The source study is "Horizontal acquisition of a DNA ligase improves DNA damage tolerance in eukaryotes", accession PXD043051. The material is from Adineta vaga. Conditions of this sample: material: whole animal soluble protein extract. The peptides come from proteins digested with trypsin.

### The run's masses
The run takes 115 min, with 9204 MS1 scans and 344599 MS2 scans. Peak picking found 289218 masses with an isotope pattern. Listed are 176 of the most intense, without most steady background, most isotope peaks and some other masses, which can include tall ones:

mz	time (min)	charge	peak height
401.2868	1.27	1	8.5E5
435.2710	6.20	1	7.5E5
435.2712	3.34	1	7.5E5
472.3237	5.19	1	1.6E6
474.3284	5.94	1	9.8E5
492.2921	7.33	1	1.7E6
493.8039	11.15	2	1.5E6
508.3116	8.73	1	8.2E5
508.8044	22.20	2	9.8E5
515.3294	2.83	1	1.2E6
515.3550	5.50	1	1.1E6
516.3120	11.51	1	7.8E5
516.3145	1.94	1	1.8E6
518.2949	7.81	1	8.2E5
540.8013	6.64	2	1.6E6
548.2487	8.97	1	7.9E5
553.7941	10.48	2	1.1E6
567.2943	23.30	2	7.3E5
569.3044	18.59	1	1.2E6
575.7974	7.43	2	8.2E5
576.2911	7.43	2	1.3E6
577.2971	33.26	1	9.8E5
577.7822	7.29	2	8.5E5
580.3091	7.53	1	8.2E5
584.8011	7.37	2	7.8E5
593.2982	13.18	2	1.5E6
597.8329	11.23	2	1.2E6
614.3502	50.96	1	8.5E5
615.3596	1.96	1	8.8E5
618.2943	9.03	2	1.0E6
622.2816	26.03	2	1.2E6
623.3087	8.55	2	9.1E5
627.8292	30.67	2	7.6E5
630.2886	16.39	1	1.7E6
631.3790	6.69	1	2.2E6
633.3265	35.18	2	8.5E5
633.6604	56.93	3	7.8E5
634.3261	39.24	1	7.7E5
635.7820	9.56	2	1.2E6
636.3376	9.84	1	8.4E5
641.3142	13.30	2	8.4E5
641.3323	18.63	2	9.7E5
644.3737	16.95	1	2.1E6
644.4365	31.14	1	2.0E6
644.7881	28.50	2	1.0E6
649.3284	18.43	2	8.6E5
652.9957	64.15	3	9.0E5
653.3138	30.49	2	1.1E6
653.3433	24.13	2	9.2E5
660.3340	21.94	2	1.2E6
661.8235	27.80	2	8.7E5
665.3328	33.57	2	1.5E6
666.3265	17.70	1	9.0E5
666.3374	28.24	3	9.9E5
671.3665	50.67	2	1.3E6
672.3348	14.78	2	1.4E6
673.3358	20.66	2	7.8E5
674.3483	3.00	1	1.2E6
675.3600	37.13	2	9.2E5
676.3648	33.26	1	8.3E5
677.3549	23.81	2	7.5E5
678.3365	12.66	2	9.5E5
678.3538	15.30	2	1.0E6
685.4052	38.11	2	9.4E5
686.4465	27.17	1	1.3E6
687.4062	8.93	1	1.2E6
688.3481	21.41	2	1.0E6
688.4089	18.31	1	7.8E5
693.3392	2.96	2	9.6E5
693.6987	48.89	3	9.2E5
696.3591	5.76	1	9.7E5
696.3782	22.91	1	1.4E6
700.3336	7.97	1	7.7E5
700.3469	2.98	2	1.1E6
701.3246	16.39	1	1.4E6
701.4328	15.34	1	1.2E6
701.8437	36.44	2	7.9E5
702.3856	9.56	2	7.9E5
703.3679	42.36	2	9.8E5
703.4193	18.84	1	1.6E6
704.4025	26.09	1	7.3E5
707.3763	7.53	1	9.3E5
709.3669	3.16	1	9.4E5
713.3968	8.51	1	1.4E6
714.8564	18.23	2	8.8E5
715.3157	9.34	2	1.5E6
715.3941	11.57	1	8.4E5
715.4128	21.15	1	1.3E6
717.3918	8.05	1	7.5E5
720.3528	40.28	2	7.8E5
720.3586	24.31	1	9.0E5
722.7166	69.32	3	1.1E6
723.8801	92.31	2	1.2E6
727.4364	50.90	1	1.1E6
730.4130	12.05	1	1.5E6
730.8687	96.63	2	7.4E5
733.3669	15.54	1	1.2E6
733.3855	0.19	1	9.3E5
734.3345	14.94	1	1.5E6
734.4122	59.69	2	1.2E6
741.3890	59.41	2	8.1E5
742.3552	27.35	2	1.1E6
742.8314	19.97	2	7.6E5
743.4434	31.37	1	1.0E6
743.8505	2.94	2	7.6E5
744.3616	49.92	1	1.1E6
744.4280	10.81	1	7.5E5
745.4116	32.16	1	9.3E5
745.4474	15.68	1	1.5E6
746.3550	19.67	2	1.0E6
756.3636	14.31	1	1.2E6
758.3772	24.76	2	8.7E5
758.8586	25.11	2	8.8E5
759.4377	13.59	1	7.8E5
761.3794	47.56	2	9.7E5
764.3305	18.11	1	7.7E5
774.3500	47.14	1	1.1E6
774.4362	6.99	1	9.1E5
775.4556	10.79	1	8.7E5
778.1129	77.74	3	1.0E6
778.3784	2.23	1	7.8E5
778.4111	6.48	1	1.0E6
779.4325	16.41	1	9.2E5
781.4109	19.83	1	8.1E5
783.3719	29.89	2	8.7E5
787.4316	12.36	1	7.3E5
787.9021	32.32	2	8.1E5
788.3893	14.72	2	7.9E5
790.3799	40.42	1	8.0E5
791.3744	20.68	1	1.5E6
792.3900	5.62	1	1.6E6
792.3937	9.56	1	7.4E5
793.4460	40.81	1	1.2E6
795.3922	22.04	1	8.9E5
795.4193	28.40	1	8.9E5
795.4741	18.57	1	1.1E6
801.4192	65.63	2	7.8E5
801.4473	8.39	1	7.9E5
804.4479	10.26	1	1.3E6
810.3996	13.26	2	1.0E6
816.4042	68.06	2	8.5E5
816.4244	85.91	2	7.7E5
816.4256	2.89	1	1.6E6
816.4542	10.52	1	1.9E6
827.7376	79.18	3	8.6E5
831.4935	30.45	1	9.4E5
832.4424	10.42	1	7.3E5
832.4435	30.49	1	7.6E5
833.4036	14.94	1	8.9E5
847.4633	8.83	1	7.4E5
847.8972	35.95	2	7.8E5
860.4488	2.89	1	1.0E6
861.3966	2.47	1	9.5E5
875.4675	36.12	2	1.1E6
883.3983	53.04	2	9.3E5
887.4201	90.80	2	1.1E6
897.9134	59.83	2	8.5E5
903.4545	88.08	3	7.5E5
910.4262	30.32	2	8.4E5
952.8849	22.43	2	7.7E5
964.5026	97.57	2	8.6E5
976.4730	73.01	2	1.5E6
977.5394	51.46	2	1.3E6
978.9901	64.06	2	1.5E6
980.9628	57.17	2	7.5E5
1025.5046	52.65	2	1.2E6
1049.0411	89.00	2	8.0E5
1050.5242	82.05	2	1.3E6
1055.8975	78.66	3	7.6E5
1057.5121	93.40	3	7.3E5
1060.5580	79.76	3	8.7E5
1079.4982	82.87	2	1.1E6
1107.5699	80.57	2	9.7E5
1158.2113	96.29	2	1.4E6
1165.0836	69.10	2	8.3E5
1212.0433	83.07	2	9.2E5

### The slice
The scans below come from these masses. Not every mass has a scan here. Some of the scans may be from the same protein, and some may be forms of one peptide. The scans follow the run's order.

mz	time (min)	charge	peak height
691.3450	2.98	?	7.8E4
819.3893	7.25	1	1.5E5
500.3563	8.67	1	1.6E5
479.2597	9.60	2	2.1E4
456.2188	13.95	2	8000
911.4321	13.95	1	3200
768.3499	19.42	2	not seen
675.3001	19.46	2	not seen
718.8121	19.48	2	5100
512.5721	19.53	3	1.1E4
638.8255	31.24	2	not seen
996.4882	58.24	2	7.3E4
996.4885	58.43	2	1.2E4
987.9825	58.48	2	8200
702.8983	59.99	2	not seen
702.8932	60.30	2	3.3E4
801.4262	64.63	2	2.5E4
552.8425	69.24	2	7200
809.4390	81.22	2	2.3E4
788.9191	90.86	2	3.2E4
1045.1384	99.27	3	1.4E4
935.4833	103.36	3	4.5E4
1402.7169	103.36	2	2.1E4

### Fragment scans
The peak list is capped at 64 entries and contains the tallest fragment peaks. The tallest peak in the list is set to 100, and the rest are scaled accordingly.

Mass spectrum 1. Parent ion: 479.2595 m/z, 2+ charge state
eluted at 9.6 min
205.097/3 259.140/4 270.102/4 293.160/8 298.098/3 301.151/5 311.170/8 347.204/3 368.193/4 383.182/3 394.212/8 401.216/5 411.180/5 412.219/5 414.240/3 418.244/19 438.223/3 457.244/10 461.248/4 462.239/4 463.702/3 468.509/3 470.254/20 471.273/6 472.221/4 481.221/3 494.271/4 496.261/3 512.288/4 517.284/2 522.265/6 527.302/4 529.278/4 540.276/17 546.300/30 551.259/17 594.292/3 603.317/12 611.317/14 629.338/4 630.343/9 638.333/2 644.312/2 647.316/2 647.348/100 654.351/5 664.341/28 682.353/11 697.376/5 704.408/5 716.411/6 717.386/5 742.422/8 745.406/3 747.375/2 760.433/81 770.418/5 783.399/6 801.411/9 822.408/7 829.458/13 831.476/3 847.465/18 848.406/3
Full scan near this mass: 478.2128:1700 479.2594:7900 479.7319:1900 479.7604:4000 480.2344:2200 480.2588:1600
Leading candidate: QS[Dehydrated]LTQAATR 85% or something else 15%
Peak identities:
259.140	y2-NH3
293.160	b3-H2O
301.151	int. TQA
311.170	b3
347.204	y3
394.212	b4-H2O
401.216	y4-NH3
412.219	b4
418.244	y4
470.254	p-H2O 2+
522.265	b5-H2O
529.278	y5-NH3
540.276	b5
546.300	y5
594.292	b6-NH3
611.317	b6
629.338	y6-H2O
647.348	y6
664.341	b7-H2O
682.353	b7
742.422	y7-H2O
760.433	y7
783.399	b8
829.458	y8

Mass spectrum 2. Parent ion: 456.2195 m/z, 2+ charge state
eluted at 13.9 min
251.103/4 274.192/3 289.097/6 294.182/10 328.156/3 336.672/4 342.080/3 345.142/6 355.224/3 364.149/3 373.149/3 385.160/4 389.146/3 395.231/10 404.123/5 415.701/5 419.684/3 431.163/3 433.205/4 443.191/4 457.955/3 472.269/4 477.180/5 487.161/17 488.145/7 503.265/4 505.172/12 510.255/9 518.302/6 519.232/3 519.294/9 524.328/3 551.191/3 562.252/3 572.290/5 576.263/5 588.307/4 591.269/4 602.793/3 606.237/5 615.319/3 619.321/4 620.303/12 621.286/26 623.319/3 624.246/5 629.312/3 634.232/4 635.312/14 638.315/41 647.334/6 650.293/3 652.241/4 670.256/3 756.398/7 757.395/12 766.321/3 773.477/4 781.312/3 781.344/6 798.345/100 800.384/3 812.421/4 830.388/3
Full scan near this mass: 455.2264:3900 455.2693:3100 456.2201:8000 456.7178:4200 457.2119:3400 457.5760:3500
Leading candidate: IC[Carbamidomethyl]QDTFK 90%
Peak identities:
289.097	int. C[Carbamidomethyl]Q
294.182	y2
345.142	int. QDT
364.149	int. DTF
385.160	b3-NH3
395.231	y3
404.123	int. C[Carbamidomethyl]QD
505.172	int. C[Carbamidomethyl]QDT
510.255	y4
620.303	y5-H2O
621.286	y5-NH3
638.315	y5
781.312	y6-NH3
798.345	y6

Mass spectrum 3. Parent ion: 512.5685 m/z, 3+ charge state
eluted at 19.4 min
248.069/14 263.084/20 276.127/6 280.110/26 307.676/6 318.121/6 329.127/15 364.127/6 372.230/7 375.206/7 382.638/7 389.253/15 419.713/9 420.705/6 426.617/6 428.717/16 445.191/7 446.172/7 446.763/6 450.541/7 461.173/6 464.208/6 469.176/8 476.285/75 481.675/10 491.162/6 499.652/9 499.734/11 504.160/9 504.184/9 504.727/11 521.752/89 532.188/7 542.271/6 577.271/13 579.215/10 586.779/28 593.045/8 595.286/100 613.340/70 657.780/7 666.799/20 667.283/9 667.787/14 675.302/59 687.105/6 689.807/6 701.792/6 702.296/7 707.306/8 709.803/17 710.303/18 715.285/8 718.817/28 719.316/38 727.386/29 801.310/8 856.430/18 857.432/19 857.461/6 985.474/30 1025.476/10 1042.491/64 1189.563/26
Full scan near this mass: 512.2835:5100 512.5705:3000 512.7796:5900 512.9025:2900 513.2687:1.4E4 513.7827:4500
Leading candidate: VSC[Carbamidomethyl]FGEENHSTLR 99%
Peak identities:
248.069	int. SC[Carbamidomethyl]
329.127	b3-H2O
372.230	y3-NH3
389.253	y3
419.713	y7-H2O 2+
428.717	y7 2+
476.285	y4
521.752	y9 2+
595.286	y10 2+
613.340	y5
675.302	y11 2+
710.303	y12-NH3 2+
718.817	y12 2+
719.316	y12 2+ isotope
727.386	y6
856.430	y7
857.432	y7 isotope
985.474	y8
1025.476	y9-NH3
1042.491	y9
1189.563	y10

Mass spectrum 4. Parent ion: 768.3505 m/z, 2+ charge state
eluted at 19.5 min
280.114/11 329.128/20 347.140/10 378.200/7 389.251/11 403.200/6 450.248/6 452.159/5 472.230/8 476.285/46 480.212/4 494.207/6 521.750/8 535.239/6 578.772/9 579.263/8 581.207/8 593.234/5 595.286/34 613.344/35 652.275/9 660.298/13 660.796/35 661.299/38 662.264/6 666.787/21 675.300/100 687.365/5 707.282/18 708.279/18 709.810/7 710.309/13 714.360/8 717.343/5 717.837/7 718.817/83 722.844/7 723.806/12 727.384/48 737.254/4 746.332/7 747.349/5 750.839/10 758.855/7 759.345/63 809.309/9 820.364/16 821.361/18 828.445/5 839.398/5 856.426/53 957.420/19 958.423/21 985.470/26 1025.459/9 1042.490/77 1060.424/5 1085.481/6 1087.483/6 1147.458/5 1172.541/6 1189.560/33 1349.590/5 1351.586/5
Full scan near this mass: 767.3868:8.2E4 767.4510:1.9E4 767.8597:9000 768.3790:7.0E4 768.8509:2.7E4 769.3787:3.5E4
Same neutral mass as scan 3, in a different charge state and at about the same time. Recurring here: scan 3's y7, y8, y9, y9 2+, y10, y10 2+, y11 2+ and y12 2+.
Leading candidate: VSC[Carbamidomethyl]FGEENHSTLR 99%
Peak identities:
329.128	b3-H2O
347.140	b3
389.251	y3
452.159	int. SC[Carbamidomethyl]FG
476.285	y4
494.207	b4
521.750	y9 2+
595.286	y10 2+
613.344	y5
662.264	b6-H2O
666.787	y11-NH3 2+
675.300	y11 2+
709.810	y12-H2O 2+
710.309	y12-NH3 2+
718.817	y12 2+
727.384	y6
759.345	p-H2O 2+
809.309	b7
839.398	y7-NH3
856.426	y7
985.470	y8
1025.459	y9-NH3
1042.490	y9
1060.424	b9
1147.458	b10
1172.541	y10-NH3
1189.560	y10
1349.590	y11
Another precursor seems to contribute: TIYAQHLNEEC[Carbamidomethyl]R/2 at m/z 767.36, with b3 378.200, y4 593.234, y5 707.282, b6 714.360, y6 820.364, y7 957.420, y8 1085.481

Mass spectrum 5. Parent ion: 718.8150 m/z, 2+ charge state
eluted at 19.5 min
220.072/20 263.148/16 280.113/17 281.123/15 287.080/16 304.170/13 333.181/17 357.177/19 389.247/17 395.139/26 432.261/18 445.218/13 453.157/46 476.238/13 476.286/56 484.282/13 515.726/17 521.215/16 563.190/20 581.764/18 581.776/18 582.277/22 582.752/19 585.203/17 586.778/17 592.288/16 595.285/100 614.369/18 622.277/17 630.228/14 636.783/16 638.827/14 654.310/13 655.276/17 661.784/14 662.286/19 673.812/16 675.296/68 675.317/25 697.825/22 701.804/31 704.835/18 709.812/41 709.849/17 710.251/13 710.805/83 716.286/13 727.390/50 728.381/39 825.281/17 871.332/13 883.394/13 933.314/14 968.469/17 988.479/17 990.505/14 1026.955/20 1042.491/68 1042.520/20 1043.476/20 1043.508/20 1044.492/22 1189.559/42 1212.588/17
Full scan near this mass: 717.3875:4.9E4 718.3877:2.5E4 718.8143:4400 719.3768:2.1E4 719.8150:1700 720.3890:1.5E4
Against scan 3, this peptide measures about 99.07 Da lighter. The peaks in common include that scan's y3, y4, y6, y9, y10, y10 2+ and y11 2+.
Leading candidate: SC[Carbamidomethyl]FGEENHSTLR 99%
Peak identities:
220.072	a2
389.247	y3
395.139	b3
476.286	y4
563.190	b5-H2O
586.778	y10-NH3 2+
595.285	y10 2+
675.296	y11 2+
709.812	p-H2O 2+
710.251	b6
727.390	y6
1042.491	y9
1189.559	y10

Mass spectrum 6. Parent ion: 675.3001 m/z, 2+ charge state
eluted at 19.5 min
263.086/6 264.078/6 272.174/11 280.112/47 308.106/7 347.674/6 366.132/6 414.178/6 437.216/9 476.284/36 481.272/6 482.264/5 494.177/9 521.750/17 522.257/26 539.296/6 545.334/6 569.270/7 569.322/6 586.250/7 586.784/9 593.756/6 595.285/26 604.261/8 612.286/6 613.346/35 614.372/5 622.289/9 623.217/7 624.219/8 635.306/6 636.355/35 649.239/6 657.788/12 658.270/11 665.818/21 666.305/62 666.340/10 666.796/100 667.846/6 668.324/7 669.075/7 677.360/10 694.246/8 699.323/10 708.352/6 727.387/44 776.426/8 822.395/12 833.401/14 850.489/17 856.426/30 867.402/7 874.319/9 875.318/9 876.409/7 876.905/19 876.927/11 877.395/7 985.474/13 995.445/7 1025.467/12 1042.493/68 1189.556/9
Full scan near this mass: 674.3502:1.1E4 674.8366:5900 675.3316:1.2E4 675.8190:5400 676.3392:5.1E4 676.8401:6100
Relative to scan 5, this peptide measures about 87.03 Da lighter. The peaks in common include scan 5's y4, y6, y9, y10 and y10 2+. Moved by the same mass: that scan's b3 to 308.106 (b2 here), b6 to 623.217 (b5 here).
Leading candidate: C[Carbamidomethyl]FGEENHSTLR 99%
Peak identities:
280.112	a2
308.106	b2
476.284	y4
494.177	b4
521.750	y9 2+
595.285	y10 2+
613.346	y5
623.217	b5
666.305	p-H2O 2+
666.796	p-NH3 2+
727.387	y6
856.426	y7
874.319	b7
875.318	b7 isotope
985.474	y8
1025.467	y9-NH3
1042.493	y9
1189.556	y10

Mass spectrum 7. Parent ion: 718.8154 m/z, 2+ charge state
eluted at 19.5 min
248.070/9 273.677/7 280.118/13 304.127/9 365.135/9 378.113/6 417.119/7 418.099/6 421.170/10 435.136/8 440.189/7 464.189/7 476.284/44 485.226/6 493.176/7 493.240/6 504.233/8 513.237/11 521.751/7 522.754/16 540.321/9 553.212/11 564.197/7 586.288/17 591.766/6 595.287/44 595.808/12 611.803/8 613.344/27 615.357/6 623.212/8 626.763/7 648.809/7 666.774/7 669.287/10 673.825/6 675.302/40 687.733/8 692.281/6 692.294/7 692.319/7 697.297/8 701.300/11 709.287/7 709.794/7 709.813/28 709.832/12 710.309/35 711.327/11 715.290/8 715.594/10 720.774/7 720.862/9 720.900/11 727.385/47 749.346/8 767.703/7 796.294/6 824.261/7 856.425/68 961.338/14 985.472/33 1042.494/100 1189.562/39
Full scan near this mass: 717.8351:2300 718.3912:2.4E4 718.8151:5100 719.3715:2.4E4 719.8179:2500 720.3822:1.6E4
Same precursor as scan 5 and at about the same time. The peaks in common include that scan's y4, y6, y9, y10, y10 2+ and y11 2+.
Leading candidate: SC[Carbamidomethyl]FGEENHSTLR 99%
Peak identities:
248.070	b2
440.189	int. NHST
476.284	y4
493.240	y8 2+
513.237	y9-NH3 2+
521.751	y9 2+
595.287	y10 2+
613.344	y5
675.302	y11 2+
709.813	p-H2O 2+
710.309	p-NH3 2+
727.385	y6
856.425	y7
985.472	y8
1042.494	y9
1189.562	y10

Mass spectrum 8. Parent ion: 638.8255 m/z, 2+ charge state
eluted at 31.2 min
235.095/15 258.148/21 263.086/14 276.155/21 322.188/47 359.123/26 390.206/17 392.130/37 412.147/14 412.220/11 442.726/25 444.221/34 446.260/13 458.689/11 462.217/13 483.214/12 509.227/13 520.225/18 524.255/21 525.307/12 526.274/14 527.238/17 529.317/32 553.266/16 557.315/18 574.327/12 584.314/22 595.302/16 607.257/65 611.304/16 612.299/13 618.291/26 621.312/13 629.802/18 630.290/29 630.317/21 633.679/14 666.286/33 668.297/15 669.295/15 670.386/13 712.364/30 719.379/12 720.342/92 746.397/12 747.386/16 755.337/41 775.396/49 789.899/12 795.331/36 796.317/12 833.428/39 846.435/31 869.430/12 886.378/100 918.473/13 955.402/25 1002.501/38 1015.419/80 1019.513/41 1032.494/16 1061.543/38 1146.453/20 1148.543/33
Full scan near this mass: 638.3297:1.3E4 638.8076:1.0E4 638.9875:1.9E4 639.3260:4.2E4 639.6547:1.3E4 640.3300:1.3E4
Leading candidate: KEWILSDEEK 99%
Peak identities:
258.148	b2
276.155	y2
444.221	b3
520.225	y4
529.317	a4
557.315	b4
607.257	y5
630.317	p-NH3 2+
670.386	b5
720.342	y6
833.428	y7
1019.513	y8
1148.543	y9

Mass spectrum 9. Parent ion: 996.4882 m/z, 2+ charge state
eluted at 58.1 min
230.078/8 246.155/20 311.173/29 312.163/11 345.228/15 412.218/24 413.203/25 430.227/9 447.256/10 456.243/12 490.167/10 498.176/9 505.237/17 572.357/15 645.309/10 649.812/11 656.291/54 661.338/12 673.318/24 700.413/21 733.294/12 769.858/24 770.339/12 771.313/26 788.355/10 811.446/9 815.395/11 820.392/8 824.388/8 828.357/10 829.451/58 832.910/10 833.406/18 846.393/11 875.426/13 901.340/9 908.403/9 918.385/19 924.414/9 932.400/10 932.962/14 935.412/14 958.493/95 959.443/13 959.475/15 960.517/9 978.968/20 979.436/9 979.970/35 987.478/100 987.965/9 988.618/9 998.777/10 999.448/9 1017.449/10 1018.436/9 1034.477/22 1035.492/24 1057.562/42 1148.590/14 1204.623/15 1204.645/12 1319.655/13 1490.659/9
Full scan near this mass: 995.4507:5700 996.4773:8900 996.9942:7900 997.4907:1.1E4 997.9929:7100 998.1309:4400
Leading candidate: QTISNEDFVEEQNLVAR 99%
Peak identities:
246.155	y2
345.228	y3
412.218	b4-H2O
413.203	b4-NH3
430.227	b4
572.357	y5
656.291	b6-NH3
673.318	b6
700.413	y6
770.339	b7-H2O
771.313	b7-NH3
788.355	b7
811.446	y7-H2O
829.451	y7
918.385	b8-NH3
935.412	b8
958.493	y8
987.478	p-H2O 2+
987.965	p-NH3 2+
1017.449	b9-NH3
1034.477	b9
1057.562	y9
1204.623	y10
1319.655	y11

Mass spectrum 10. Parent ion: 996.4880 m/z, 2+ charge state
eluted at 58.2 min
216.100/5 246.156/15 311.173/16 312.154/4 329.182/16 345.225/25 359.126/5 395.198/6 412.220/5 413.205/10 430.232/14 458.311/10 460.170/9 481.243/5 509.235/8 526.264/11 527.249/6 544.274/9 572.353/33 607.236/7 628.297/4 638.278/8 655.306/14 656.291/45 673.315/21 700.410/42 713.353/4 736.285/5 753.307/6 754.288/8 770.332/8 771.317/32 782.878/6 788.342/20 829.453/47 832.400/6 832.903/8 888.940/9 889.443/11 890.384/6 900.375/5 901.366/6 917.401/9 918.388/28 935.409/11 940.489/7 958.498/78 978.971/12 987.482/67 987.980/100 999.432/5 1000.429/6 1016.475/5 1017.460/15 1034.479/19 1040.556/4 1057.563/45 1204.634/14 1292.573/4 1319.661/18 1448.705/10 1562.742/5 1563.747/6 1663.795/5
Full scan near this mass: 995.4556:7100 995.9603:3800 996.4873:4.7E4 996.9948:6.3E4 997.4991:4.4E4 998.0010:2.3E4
Same precursor as scan 9 and at about the same time. The peaks in common include scan 9's y3, y5, y6, y7, y8, y9, y10 and y11.
Leading candidate: QTISNEDFVEEQNLVAR 99%
Peak identities:
246.156	y2
345.225	y3
412.220	b4-H2O
413.205	b4-NH3
430.232	b4
458.311	y4
526.264	b5-H2O
527.249	b5-NH3
544.274	b5
572.353	y5
655.306	b6-H2O
656.291	b6-NH3
673.315	b6
700.410	y6
770.332	b7-H2O
771.317	b7-NH3
788.342	b7
829.453	y7
917.401	b8-H2O
918.388	b8-NH3
935.409	b8
940.489	y8-H2O
958.498	y8
987.482	p-H2O 2+
987.980	p-NH3 2+
1016.475	b9-H2O
1017.460	b9-NH3
1034.479	b9
1057.563	y9
1204.634	y10
1292.573	b11
1319.661	y11
1448.705	y12
1562.742	y13
1563.747	y13 isotope

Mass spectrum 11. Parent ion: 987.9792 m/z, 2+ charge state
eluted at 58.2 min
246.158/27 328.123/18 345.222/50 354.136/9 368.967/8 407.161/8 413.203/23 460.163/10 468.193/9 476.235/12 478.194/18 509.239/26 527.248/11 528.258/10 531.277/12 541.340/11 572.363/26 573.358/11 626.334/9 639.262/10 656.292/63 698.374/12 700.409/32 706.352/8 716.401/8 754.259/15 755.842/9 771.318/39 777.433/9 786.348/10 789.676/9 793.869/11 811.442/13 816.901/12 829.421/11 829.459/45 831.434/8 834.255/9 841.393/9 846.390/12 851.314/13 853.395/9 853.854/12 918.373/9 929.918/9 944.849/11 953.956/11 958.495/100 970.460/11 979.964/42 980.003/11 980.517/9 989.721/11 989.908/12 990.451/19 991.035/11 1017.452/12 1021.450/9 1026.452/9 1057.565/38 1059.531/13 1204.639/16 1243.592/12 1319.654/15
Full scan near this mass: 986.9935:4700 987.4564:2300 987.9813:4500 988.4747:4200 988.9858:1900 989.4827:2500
Relative to scan 10, this peptide measures about 17.02 Da lighter. The peaks in common include that scan's y3, y5, y6, y7, y8, y9, y10 and y11. Shifted by that mass: scan 10's b4 to 413.203, b5 to 527.248, b6 to 656.292, b7 to 771.318, b8 to 918.373.
Leading candidate: [Gln->pyro-Glu]-QTISNEDFVEEQNLVAR 99%
Peak identities:
246.158	y2
345.222	y3
413.203	b4
509.239	b5-H2O
527.248	b5
572.363	y5
639.262	b6-NH3
656.292	b6
700.409	y6
771.318	b7
811.442	y7-H2O
829.459	y7
918.373	b8
958.495	y8
1017.452	b9
1057.565	y9
1204.639	y10
1319.654	y11

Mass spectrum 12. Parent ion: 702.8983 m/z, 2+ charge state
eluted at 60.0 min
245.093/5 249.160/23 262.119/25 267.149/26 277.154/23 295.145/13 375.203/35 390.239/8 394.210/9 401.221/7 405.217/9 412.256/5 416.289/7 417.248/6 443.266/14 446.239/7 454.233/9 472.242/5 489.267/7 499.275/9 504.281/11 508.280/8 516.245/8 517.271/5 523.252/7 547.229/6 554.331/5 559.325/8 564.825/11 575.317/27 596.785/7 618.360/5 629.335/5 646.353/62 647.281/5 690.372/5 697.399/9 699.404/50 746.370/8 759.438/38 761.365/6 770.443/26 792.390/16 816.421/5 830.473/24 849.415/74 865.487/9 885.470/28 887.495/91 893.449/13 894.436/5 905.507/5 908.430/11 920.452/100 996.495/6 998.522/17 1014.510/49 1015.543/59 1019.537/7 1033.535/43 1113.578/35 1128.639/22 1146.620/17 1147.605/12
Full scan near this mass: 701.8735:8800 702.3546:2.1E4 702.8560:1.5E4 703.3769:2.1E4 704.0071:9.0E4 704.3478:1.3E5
Leading candidate: LYLQGALAASEIR 99%
Peak identities:
249.160	a2
277.154	b2
390.239	b3
417.248	y3
499.275	y10-H2O 2+
504.281	y4
508.280	y10 2+
564.825	y11 2+
575.317	b5
618.360	a6
629.335	b6-NH3
646.353	b6
759.438	b7
830.473	b8
887.495	y9
998.522	y10-NH3
1015.543	y10
1128.639	y11

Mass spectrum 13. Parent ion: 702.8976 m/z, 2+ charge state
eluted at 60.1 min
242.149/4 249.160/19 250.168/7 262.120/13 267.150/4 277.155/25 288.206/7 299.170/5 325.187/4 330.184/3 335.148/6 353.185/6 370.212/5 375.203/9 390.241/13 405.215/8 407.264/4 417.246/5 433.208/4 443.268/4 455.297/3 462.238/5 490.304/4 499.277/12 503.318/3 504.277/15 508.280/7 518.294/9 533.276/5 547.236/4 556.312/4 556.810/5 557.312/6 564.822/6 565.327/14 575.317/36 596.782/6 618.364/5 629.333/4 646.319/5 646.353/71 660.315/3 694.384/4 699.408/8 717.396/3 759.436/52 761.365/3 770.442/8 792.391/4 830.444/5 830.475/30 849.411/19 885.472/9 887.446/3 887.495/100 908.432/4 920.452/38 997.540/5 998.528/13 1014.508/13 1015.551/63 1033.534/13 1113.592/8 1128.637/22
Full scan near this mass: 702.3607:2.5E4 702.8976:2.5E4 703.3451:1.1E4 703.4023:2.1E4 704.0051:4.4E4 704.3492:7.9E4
Same precursor as scan 12 and at about the same time. Shared peaks include that scan's b8, y3, y4, y9, y10, y10 2+, y11 and y11 2+.
Leading candidate: LYLQGALAASEIR 99%
Peak identities:
242.149	int. LQ
249.160	a2
277.155	b2
288.206	y2
299.170	int. LQG
390.241	b3
405.215	int. YLQ
417.246	y3
462.238	int. YLQG
490.304	a4
499.277	y10-H2O 2+
504.277	y4
508.280	y10 2+
518.294	b4
556.312	y11-NH3 2+
556.810	y11-NH3 2+ isotope
557.312	b5-H2O
564.822	y11 2+
575.317	b5
618.364	a6
629.333	b6-NH3
646.353	b6
694.384	p-NH3 2+
759.436	b7
830.475	b8
887.495	y9
997.540	y10-H2O
998.528	y10-NH3
1015.551	y10
1128.637	y11

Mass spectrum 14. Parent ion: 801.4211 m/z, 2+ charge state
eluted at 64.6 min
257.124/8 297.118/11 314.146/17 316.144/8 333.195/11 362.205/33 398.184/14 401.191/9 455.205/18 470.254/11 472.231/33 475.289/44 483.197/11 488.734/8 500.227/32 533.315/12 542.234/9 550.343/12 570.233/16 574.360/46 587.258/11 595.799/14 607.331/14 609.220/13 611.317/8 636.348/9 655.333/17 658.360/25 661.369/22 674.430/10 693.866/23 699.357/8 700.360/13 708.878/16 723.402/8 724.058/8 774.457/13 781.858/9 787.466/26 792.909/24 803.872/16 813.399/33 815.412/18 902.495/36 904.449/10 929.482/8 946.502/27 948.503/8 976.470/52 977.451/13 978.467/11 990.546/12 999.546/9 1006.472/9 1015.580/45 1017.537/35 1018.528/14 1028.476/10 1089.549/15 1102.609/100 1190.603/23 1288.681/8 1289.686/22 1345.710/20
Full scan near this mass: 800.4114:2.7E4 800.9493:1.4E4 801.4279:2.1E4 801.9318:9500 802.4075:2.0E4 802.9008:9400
Leading candidate: ANAGWSLDNVVLTNK 75% or something else 25%
Peak identities:
257.124	b3
297.118	b4-NH3
314.146	b4
362.205	y3
472.231	a5
475.289	y4
483.197	b5-NH3
500.227	b5
570.233	b6-NH3
574.360	y5
587.258	b6
700.360	y13-NH3 2+
708.878	y13 2+
787.466	y7
792.909	p-NH3 2+
902.495	y8
1015.580	y9
1028.476	b10
1102.609	y10
1288.681	y11
1345.710	y12

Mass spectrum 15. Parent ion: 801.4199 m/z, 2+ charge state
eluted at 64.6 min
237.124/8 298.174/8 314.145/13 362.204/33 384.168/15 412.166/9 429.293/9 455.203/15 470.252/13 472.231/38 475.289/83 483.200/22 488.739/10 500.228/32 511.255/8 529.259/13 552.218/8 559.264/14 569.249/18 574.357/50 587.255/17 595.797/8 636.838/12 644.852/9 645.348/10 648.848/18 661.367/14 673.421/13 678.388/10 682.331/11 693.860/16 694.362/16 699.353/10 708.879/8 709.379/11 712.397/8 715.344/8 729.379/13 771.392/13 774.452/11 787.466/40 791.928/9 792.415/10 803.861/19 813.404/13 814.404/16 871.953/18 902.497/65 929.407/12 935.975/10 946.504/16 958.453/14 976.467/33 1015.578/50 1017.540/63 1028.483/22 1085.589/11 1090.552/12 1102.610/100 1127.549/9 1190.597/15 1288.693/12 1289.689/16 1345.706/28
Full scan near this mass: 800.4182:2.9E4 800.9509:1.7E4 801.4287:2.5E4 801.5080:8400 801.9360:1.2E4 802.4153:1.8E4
Leading candidate: ANAGWSLDNVVLTNK 75% or something else 25%
Peak identities:
314.145	b4
362.204	y3
472.231	a5
475.289	y4
483.200	b5-NH3
500.228	b5
559.264	a6
569.249	b6-H2O
574.357	y5
587.255	b6
644.852	y11 2+
645.348	y11 2+ isotope
673.421	y6
682.331	b7-H2O
708.879	y13 2+
709.379	y13 2+ isotope
787.466	y7
792.415	p-H2O 2+
902.497	y8
929.407	b9
1015.578	y9
1028.483	b10
1085.589	y10-NH3
1102.610	y10
1127.549	b11
1288.693	y11
1289.689	y11 isotope
1345.706	y12

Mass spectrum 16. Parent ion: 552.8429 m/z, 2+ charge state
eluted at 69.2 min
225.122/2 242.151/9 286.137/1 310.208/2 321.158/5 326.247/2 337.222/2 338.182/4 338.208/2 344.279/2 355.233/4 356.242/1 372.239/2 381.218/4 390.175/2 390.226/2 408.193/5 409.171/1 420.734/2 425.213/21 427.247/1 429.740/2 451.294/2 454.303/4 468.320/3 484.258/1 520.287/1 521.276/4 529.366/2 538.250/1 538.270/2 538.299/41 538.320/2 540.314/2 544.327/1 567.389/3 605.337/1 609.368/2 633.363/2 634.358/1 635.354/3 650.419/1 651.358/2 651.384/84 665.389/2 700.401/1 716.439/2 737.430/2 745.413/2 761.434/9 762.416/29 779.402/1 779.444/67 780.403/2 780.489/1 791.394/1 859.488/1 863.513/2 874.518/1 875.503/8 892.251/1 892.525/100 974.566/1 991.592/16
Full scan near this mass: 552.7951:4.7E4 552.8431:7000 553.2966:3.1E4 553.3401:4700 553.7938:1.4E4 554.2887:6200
Leading candidate: LVLQLLSYR 99%
Peak identities:
242.151	int. LQ
321.158	y2-NH3
326.247	b3
338.182	y2
355.233	int. LQL
381.218	y6-H2O 2+
390.226	y6 2+
408.193	y3-NH3
425.213	y3
454.303	b4
468.320	int. LQLL
520.287	y4-H2O
521.276	y4-NH3
538.299	y4
544.327	p-NH3 2+
567.389	b5
633.363	y5-H2O
634.358	y5-NH3
651.384	y5
761.434	y6-H2O
762.416	y6-NH3
779.444	y6
874.518	y7-H2O
875.503	y7-NH3
892.525	y7
974.566	y8-NH3
991.592	y8

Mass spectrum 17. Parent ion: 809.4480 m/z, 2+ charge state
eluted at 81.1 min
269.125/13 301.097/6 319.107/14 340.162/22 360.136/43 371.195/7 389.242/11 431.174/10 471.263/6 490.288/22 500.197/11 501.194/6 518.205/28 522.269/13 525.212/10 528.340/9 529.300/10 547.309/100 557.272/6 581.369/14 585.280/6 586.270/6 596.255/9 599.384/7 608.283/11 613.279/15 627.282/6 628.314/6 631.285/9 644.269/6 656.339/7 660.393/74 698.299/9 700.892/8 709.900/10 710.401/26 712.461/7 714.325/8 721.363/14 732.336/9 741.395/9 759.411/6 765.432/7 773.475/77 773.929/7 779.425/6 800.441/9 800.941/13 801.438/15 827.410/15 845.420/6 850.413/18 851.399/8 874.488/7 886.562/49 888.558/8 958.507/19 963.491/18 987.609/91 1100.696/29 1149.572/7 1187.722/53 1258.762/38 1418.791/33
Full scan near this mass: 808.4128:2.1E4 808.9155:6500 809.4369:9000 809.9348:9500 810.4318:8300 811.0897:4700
Leading candidate: AQC[Carbamidomethyl]ASLTLLIGTLEK 99%
Peak identities:
301.097	int. C[Carbamidomethyl]AS-H2O
319.107	int. C[Carbamidomethyl]AS
360.136	b3
389.242	y3
431.174	b4
490.288	y4
500.197	b5-H2O
518.205	b5
529.300	y5-H2O
547.309	y5
613.279	b6-H2O
631.285	b6
660.393	y6
700.892	y13-H2O 2+
709.900	y13 2+
714.325	b7-H2O
732.336	b7
773.475	y7
773.929	y14 2+
800.441	p-H2O 2+
800.941	p-NH3 2+
801.438	p-NH3 2+ isotope
827.410	b8-H2O
845.420	b8
886.562	y8
958.507	b9
987.609	y9
1100.696	y10
1187.722	y11
1258.762	y12
1418.791	y13

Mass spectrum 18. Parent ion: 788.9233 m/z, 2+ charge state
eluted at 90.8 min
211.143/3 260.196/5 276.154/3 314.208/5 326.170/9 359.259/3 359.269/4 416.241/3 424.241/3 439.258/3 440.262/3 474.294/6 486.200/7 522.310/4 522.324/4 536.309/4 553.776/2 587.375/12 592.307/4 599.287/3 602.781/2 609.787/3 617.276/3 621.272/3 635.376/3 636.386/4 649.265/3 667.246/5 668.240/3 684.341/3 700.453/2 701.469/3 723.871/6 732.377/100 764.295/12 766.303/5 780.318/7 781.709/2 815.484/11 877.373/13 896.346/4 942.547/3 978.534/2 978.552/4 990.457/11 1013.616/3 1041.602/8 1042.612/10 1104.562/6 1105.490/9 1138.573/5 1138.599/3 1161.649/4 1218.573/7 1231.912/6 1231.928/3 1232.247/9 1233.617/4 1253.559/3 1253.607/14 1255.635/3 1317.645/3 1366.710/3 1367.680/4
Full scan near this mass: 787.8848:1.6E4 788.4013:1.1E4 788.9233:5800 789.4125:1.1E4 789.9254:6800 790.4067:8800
Leading candidate: IPIDC[Carbamidomethyl]YDILDVLK 99%
Peak identities:
211.143	b2
260.196	y2
326.170	int. PID
359.269	y3
439.258	b4
474.294	y4
486.200	int. PIDC[Carbamidomethyl]
587.375	y5
599.287	b5
649.265	int. PIDC[Carbamidomethyl]Y
700.453	y6
723.871	y12-NH3 2+
732.377	y12 2+
764.295	int. PIDC[Carbamidomethyl]YD
815.484	y7
877.373	b7
978.552	y8
990.457	b8
1138.573	y9
1218.573	b10
1253.607	y10
1317.645	b11
1366.710	y11

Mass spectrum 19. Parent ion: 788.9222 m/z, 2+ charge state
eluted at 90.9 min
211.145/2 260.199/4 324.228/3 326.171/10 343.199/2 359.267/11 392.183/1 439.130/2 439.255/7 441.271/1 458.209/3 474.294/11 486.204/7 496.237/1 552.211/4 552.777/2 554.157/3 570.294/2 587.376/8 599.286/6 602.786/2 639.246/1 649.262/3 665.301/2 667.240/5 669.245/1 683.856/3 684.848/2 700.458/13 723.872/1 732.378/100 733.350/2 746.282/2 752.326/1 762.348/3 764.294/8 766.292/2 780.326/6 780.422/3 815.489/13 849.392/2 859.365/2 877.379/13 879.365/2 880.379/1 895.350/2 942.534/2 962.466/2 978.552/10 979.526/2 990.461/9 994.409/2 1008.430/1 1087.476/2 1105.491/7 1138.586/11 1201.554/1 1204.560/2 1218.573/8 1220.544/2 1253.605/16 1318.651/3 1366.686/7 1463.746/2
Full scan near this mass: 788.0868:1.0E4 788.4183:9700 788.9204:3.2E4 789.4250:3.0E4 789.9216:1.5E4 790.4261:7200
The same precursor as scan 18 and at about the same time. Recurring here: scan 18's y5, y6, y7, y8, y9, y10, y11 and y12 2+.
Leading candidate: IPIDC[Carbamidomethyl]YDILDVLK 99%
Peak identities:
211.145	b2
260.199	y2
324.228	b3
326.171	int. PID
359.267	y3
392.183	int. YDI
439.130	int. DC[Carbamidomethyl]Y
439.255	b4
441.271	int. ILDV
474.294	y4
486.204	int. PIDC[Carbamidomethyl]
552.211	int. IDC[Carbamidomethyl]Y
554.157	int. DC[Carbamidomethyl]YD
587.376	y5
599.286	b5
649.262	int. PIDC[Carbamidomethyl]Y
683.856	y11 2+
700.458	y6
723.872	y12-NH3 2+
732.378	y12 2+
762.348	b6
764.294	int. PIDC[Carbamidomethyl]YD
815.489	y7
859.365	b7-H2O
877.379	b7
962.466	a8
978.552	y8
990.461	b8
1138.586	y9
1218.573	b10
1253.605	y10
1366.686	y11
1463.746	y12

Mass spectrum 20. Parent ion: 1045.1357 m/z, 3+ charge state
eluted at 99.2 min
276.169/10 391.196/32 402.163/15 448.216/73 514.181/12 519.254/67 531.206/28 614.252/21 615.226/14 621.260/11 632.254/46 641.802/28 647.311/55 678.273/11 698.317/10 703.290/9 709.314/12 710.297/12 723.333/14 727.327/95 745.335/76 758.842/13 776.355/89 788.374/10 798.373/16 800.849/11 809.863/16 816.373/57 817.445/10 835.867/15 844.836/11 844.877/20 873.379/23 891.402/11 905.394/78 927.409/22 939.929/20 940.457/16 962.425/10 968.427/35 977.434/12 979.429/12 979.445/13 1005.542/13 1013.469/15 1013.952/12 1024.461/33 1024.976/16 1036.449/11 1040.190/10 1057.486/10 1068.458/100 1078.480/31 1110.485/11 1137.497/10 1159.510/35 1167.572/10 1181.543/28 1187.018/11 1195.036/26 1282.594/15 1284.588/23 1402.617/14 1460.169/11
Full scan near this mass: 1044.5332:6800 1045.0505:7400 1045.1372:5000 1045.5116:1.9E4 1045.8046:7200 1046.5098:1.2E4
Leading candidate: SENAETIAYEFFSQAYTLYEEQAGDTR 99%
Peak identities:
276.169	y2
391.196	y3
402.163	b4
448.216	y4
514.181	b5-NH3
519.254	y5
531.206	b5
615.226	b6-NH3
632.254	b6
641.802	y11 2+
647.311	y6
723.333	y12 2+
727.327	b7-H2O
745.335	b7
758.842	y13 2+
776.355	y7
788.374	a8
798.373	b8-H2O
816.373	b8
905.394	y8
939.929	y16 2+
979.429	b9
1013.469	y17 2+
1068.458	y9
1159.510	y19 2+
1181.543	y10
1195.036	y20 2+
1282.594	y11
1402.617	b12

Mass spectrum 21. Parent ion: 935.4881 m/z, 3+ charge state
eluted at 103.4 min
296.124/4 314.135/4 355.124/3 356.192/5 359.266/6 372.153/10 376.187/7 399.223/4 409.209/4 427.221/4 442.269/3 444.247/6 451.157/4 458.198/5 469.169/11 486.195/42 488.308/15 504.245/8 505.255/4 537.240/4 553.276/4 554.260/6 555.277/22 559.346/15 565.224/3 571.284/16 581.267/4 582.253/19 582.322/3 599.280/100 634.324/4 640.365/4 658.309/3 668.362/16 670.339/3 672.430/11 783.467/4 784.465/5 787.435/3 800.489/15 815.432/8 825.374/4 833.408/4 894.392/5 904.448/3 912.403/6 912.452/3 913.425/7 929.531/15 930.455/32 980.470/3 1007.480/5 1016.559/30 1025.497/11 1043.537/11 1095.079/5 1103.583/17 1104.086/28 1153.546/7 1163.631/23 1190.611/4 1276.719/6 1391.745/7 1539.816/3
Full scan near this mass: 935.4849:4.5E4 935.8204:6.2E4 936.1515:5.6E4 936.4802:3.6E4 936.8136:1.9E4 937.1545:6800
Leading candidate: DQQNIPESIQLFDIFSEQIAEVIK 99%
Peak identities:
296.124	int. PES-H2O
314.135	int. PES
355.124	b3-NH3
356.192	int. QNI
359.266	y3
372.153	b3
376.187	int. LFD
427.221	int. IPES
442.269	int. SIQL
458.198	a4
469.169	b4-NH3
486.195	b4
488.308	y4
504.245	int. QLFD
555.277	int. PESIQ
559.346	y5
571.284	a5
581.267	b5-H2O
582.253	b5-NH3
582.322	y10 2+
599.280	b5
668.362	int. PESIQL
672.430	y6
783.467	y7-NH3
800.489	y7
825.374	b7
894.392	b8-H2O
912.403	b8
929.531	y8
1007.480	b9-H2O
1016.559	y9
1025.497	b9
1095.079	y19-NH3 2+
1103.583	y19 2+
1104.086	y19 2+ isotope
1153.546	b10
1163.631	y10
1276.719	y11
1391.745	y12

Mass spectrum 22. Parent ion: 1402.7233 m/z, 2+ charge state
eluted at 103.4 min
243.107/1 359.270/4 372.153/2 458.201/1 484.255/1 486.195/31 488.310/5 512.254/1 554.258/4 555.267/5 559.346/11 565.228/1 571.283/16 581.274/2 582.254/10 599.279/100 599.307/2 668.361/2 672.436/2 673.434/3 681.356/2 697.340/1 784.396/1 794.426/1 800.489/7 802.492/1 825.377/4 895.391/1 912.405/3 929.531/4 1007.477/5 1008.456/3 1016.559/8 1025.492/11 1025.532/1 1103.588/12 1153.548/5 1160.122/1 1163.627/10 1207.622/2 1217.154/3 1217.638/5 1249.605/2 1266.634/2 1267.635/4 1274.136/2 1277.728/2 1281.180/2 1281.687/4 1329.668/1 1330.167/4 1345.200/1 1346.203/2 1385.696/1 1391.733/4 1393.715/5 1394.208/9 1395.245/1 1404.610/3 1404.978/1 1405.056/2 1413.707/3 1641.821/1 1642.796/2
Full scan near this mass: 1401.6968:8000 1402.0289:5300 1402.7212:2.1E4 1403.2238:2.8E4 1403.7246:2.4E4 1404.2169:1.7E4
Same neutral mass as scan 21, in a different charge state and at about the same time. Shared peaks include that scan's y5, y6, y7, y8, y9, y10, y12 and y19 2+.
Leading candidate: DQQNIPESIQLFDIFSEQIAEVIK 99%
Peak identities:
243.107	int. QN
359.270	y3
372.153	b3
458.201	a4
484.255	int. QQNI
486.195	b4
488.310	y4
559.346	y5
571.283	a5
581.274	b5-H2O
582.254	b5-NH3
599.279	b5
668.361	int. PESIQL
672.436	y6
800.489	y7
825.377	b7
895.391	b8-NH3
912.405	b8
929.531	y8
1007.477	b9-H2O
1008.456	b9-NH3
1016.559	y9
1025.492	b9
1103.588	y19 2+
1153.548	b10
1160.122	y20 2+
1163.627	y10
1217.154	y21 2+
1249.605	b11-NH3
1266.634	b11
1281.180	y22 2+
1281.687	y22 2+ isotope
1345.200	y23 2+
1391.733	y12
1393.715	p-H2O 2+
1394.208	p-NH3 2+
1413.707	b12
1641.821	b14

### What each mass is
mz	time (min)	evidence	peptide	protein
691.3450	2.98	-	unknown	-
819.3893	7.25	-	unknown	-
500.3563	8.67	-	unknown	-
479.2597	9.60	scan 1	QS[Dehydrated]LTQAATR	Vacuolar protein sorting-associated protein 35 (A0A815Q2W8)
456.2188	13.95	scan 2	IC[Carbamidomethyl]QDTFK	Vacuolar protein sorting-associated protein 35 (A0A815Q2W8)
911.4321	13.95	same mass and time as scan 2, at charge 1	IC[Carbamidomethyl]QDTFK	Vacuolar protein sorting-associated protein 35 (A0A815Q2W8)
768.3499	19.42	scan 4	VSC[Carbamidomethyl]FGEENHSTLR	Vacuolar protein sorting-associated protein 35 (A0A815Q2W8)
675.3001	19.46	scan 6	C[Carbamidomethyl]FGEENHSTLR	Vacuolar protein sorting-associated protein 35 (A0A815Q2W8)
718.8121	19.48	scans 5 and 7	SC[Carbamidomethyl]FGEENHSTLR	Vacuolar protein sorting-associated protein 35 (A0A815Q2W8)
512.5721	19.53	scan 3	VSC[Carbamidomethyl]FGEENHSTLR	Vacuolar protein sorting-associated protein 35 (A0A815Q2W8)
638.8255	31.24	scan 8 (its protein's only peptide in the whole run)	KEWILSDEEK	Uncharacterized protein (A0A815VKN0) (rests on one peptide)
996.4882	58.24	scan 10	QTISNEDFVEEQNLVAR	Vacuolar protein sorting-associated protein 35 (A0A815Q2W8)
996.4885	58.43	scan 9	QTISNEDFVEEQNLVAR	Vacuolar protein sorting-associated protein 35 (A0A815Q2W8)
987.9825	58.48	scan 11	[Gln->pyro-Glu]-QTISNEDFVEEQNLVAR	Vacuolar protein sorting-associated protein 35 (A0A815Q2W8)
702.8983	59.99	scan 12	LYLQGALAASEIR	Vacuolar protein sorting-associated protein 35 (A0A815Q2W8)
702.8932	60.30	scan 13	LYLQGALAASEIR	Vacuolar protein sorting-associated protein 35 (A0A815Q2W8)
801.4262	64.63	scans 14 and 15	ANAGWSLDNVVLTNK (uncertain)	-
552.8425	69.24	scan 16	LVLQLLSYR	Vacuolar protein sorting-associated protein 35 (A0A815Q2W8)
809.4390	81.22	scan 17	AQC[Carbamidomethyl]ASLTLLIGTLEK	Vacuolar protein sorting-associated protein 35 (A0A815Q2W8)
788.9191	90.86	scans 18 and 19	IPIDC[Carbamidomethyl]YDILDVLK	Vacuolar protein sorting-associated protein 35 (A0A815Q2W8)
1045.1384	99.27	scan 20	SENAETIAYEFFSQAYTLYEEQAGDTR	Vacuolar protein sorting-associated protein 35 (A0A815Q2W8)
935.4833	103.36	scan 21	DQQNIPESIQLFDIFSEQIAEVIK	Vacuolar protein sorting-associated protein 35 (A0A815Q2W8)
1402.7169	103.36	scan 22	DQQNIPESIQLFDIFSEQIAEVIK	Vacuolar protein sorting-associated protein 35 (A0A815Q2W8)

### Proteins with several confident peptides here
- Scans 1, 2, 3, 4, 5, 6, 7, 9, 10, 11, 12, 13, 16, 17, 18, 19, 20, 21 and 22: 12 peptides of Vacuolar protein sorting-associated protein 35 (EDS130_LOCUS39917, A0A815Q2W8, Adineta ricciae). These scans cover residues 322-345, 413-425, 431-439, 489-505, 525-531 and 596-672 of its 818 residues.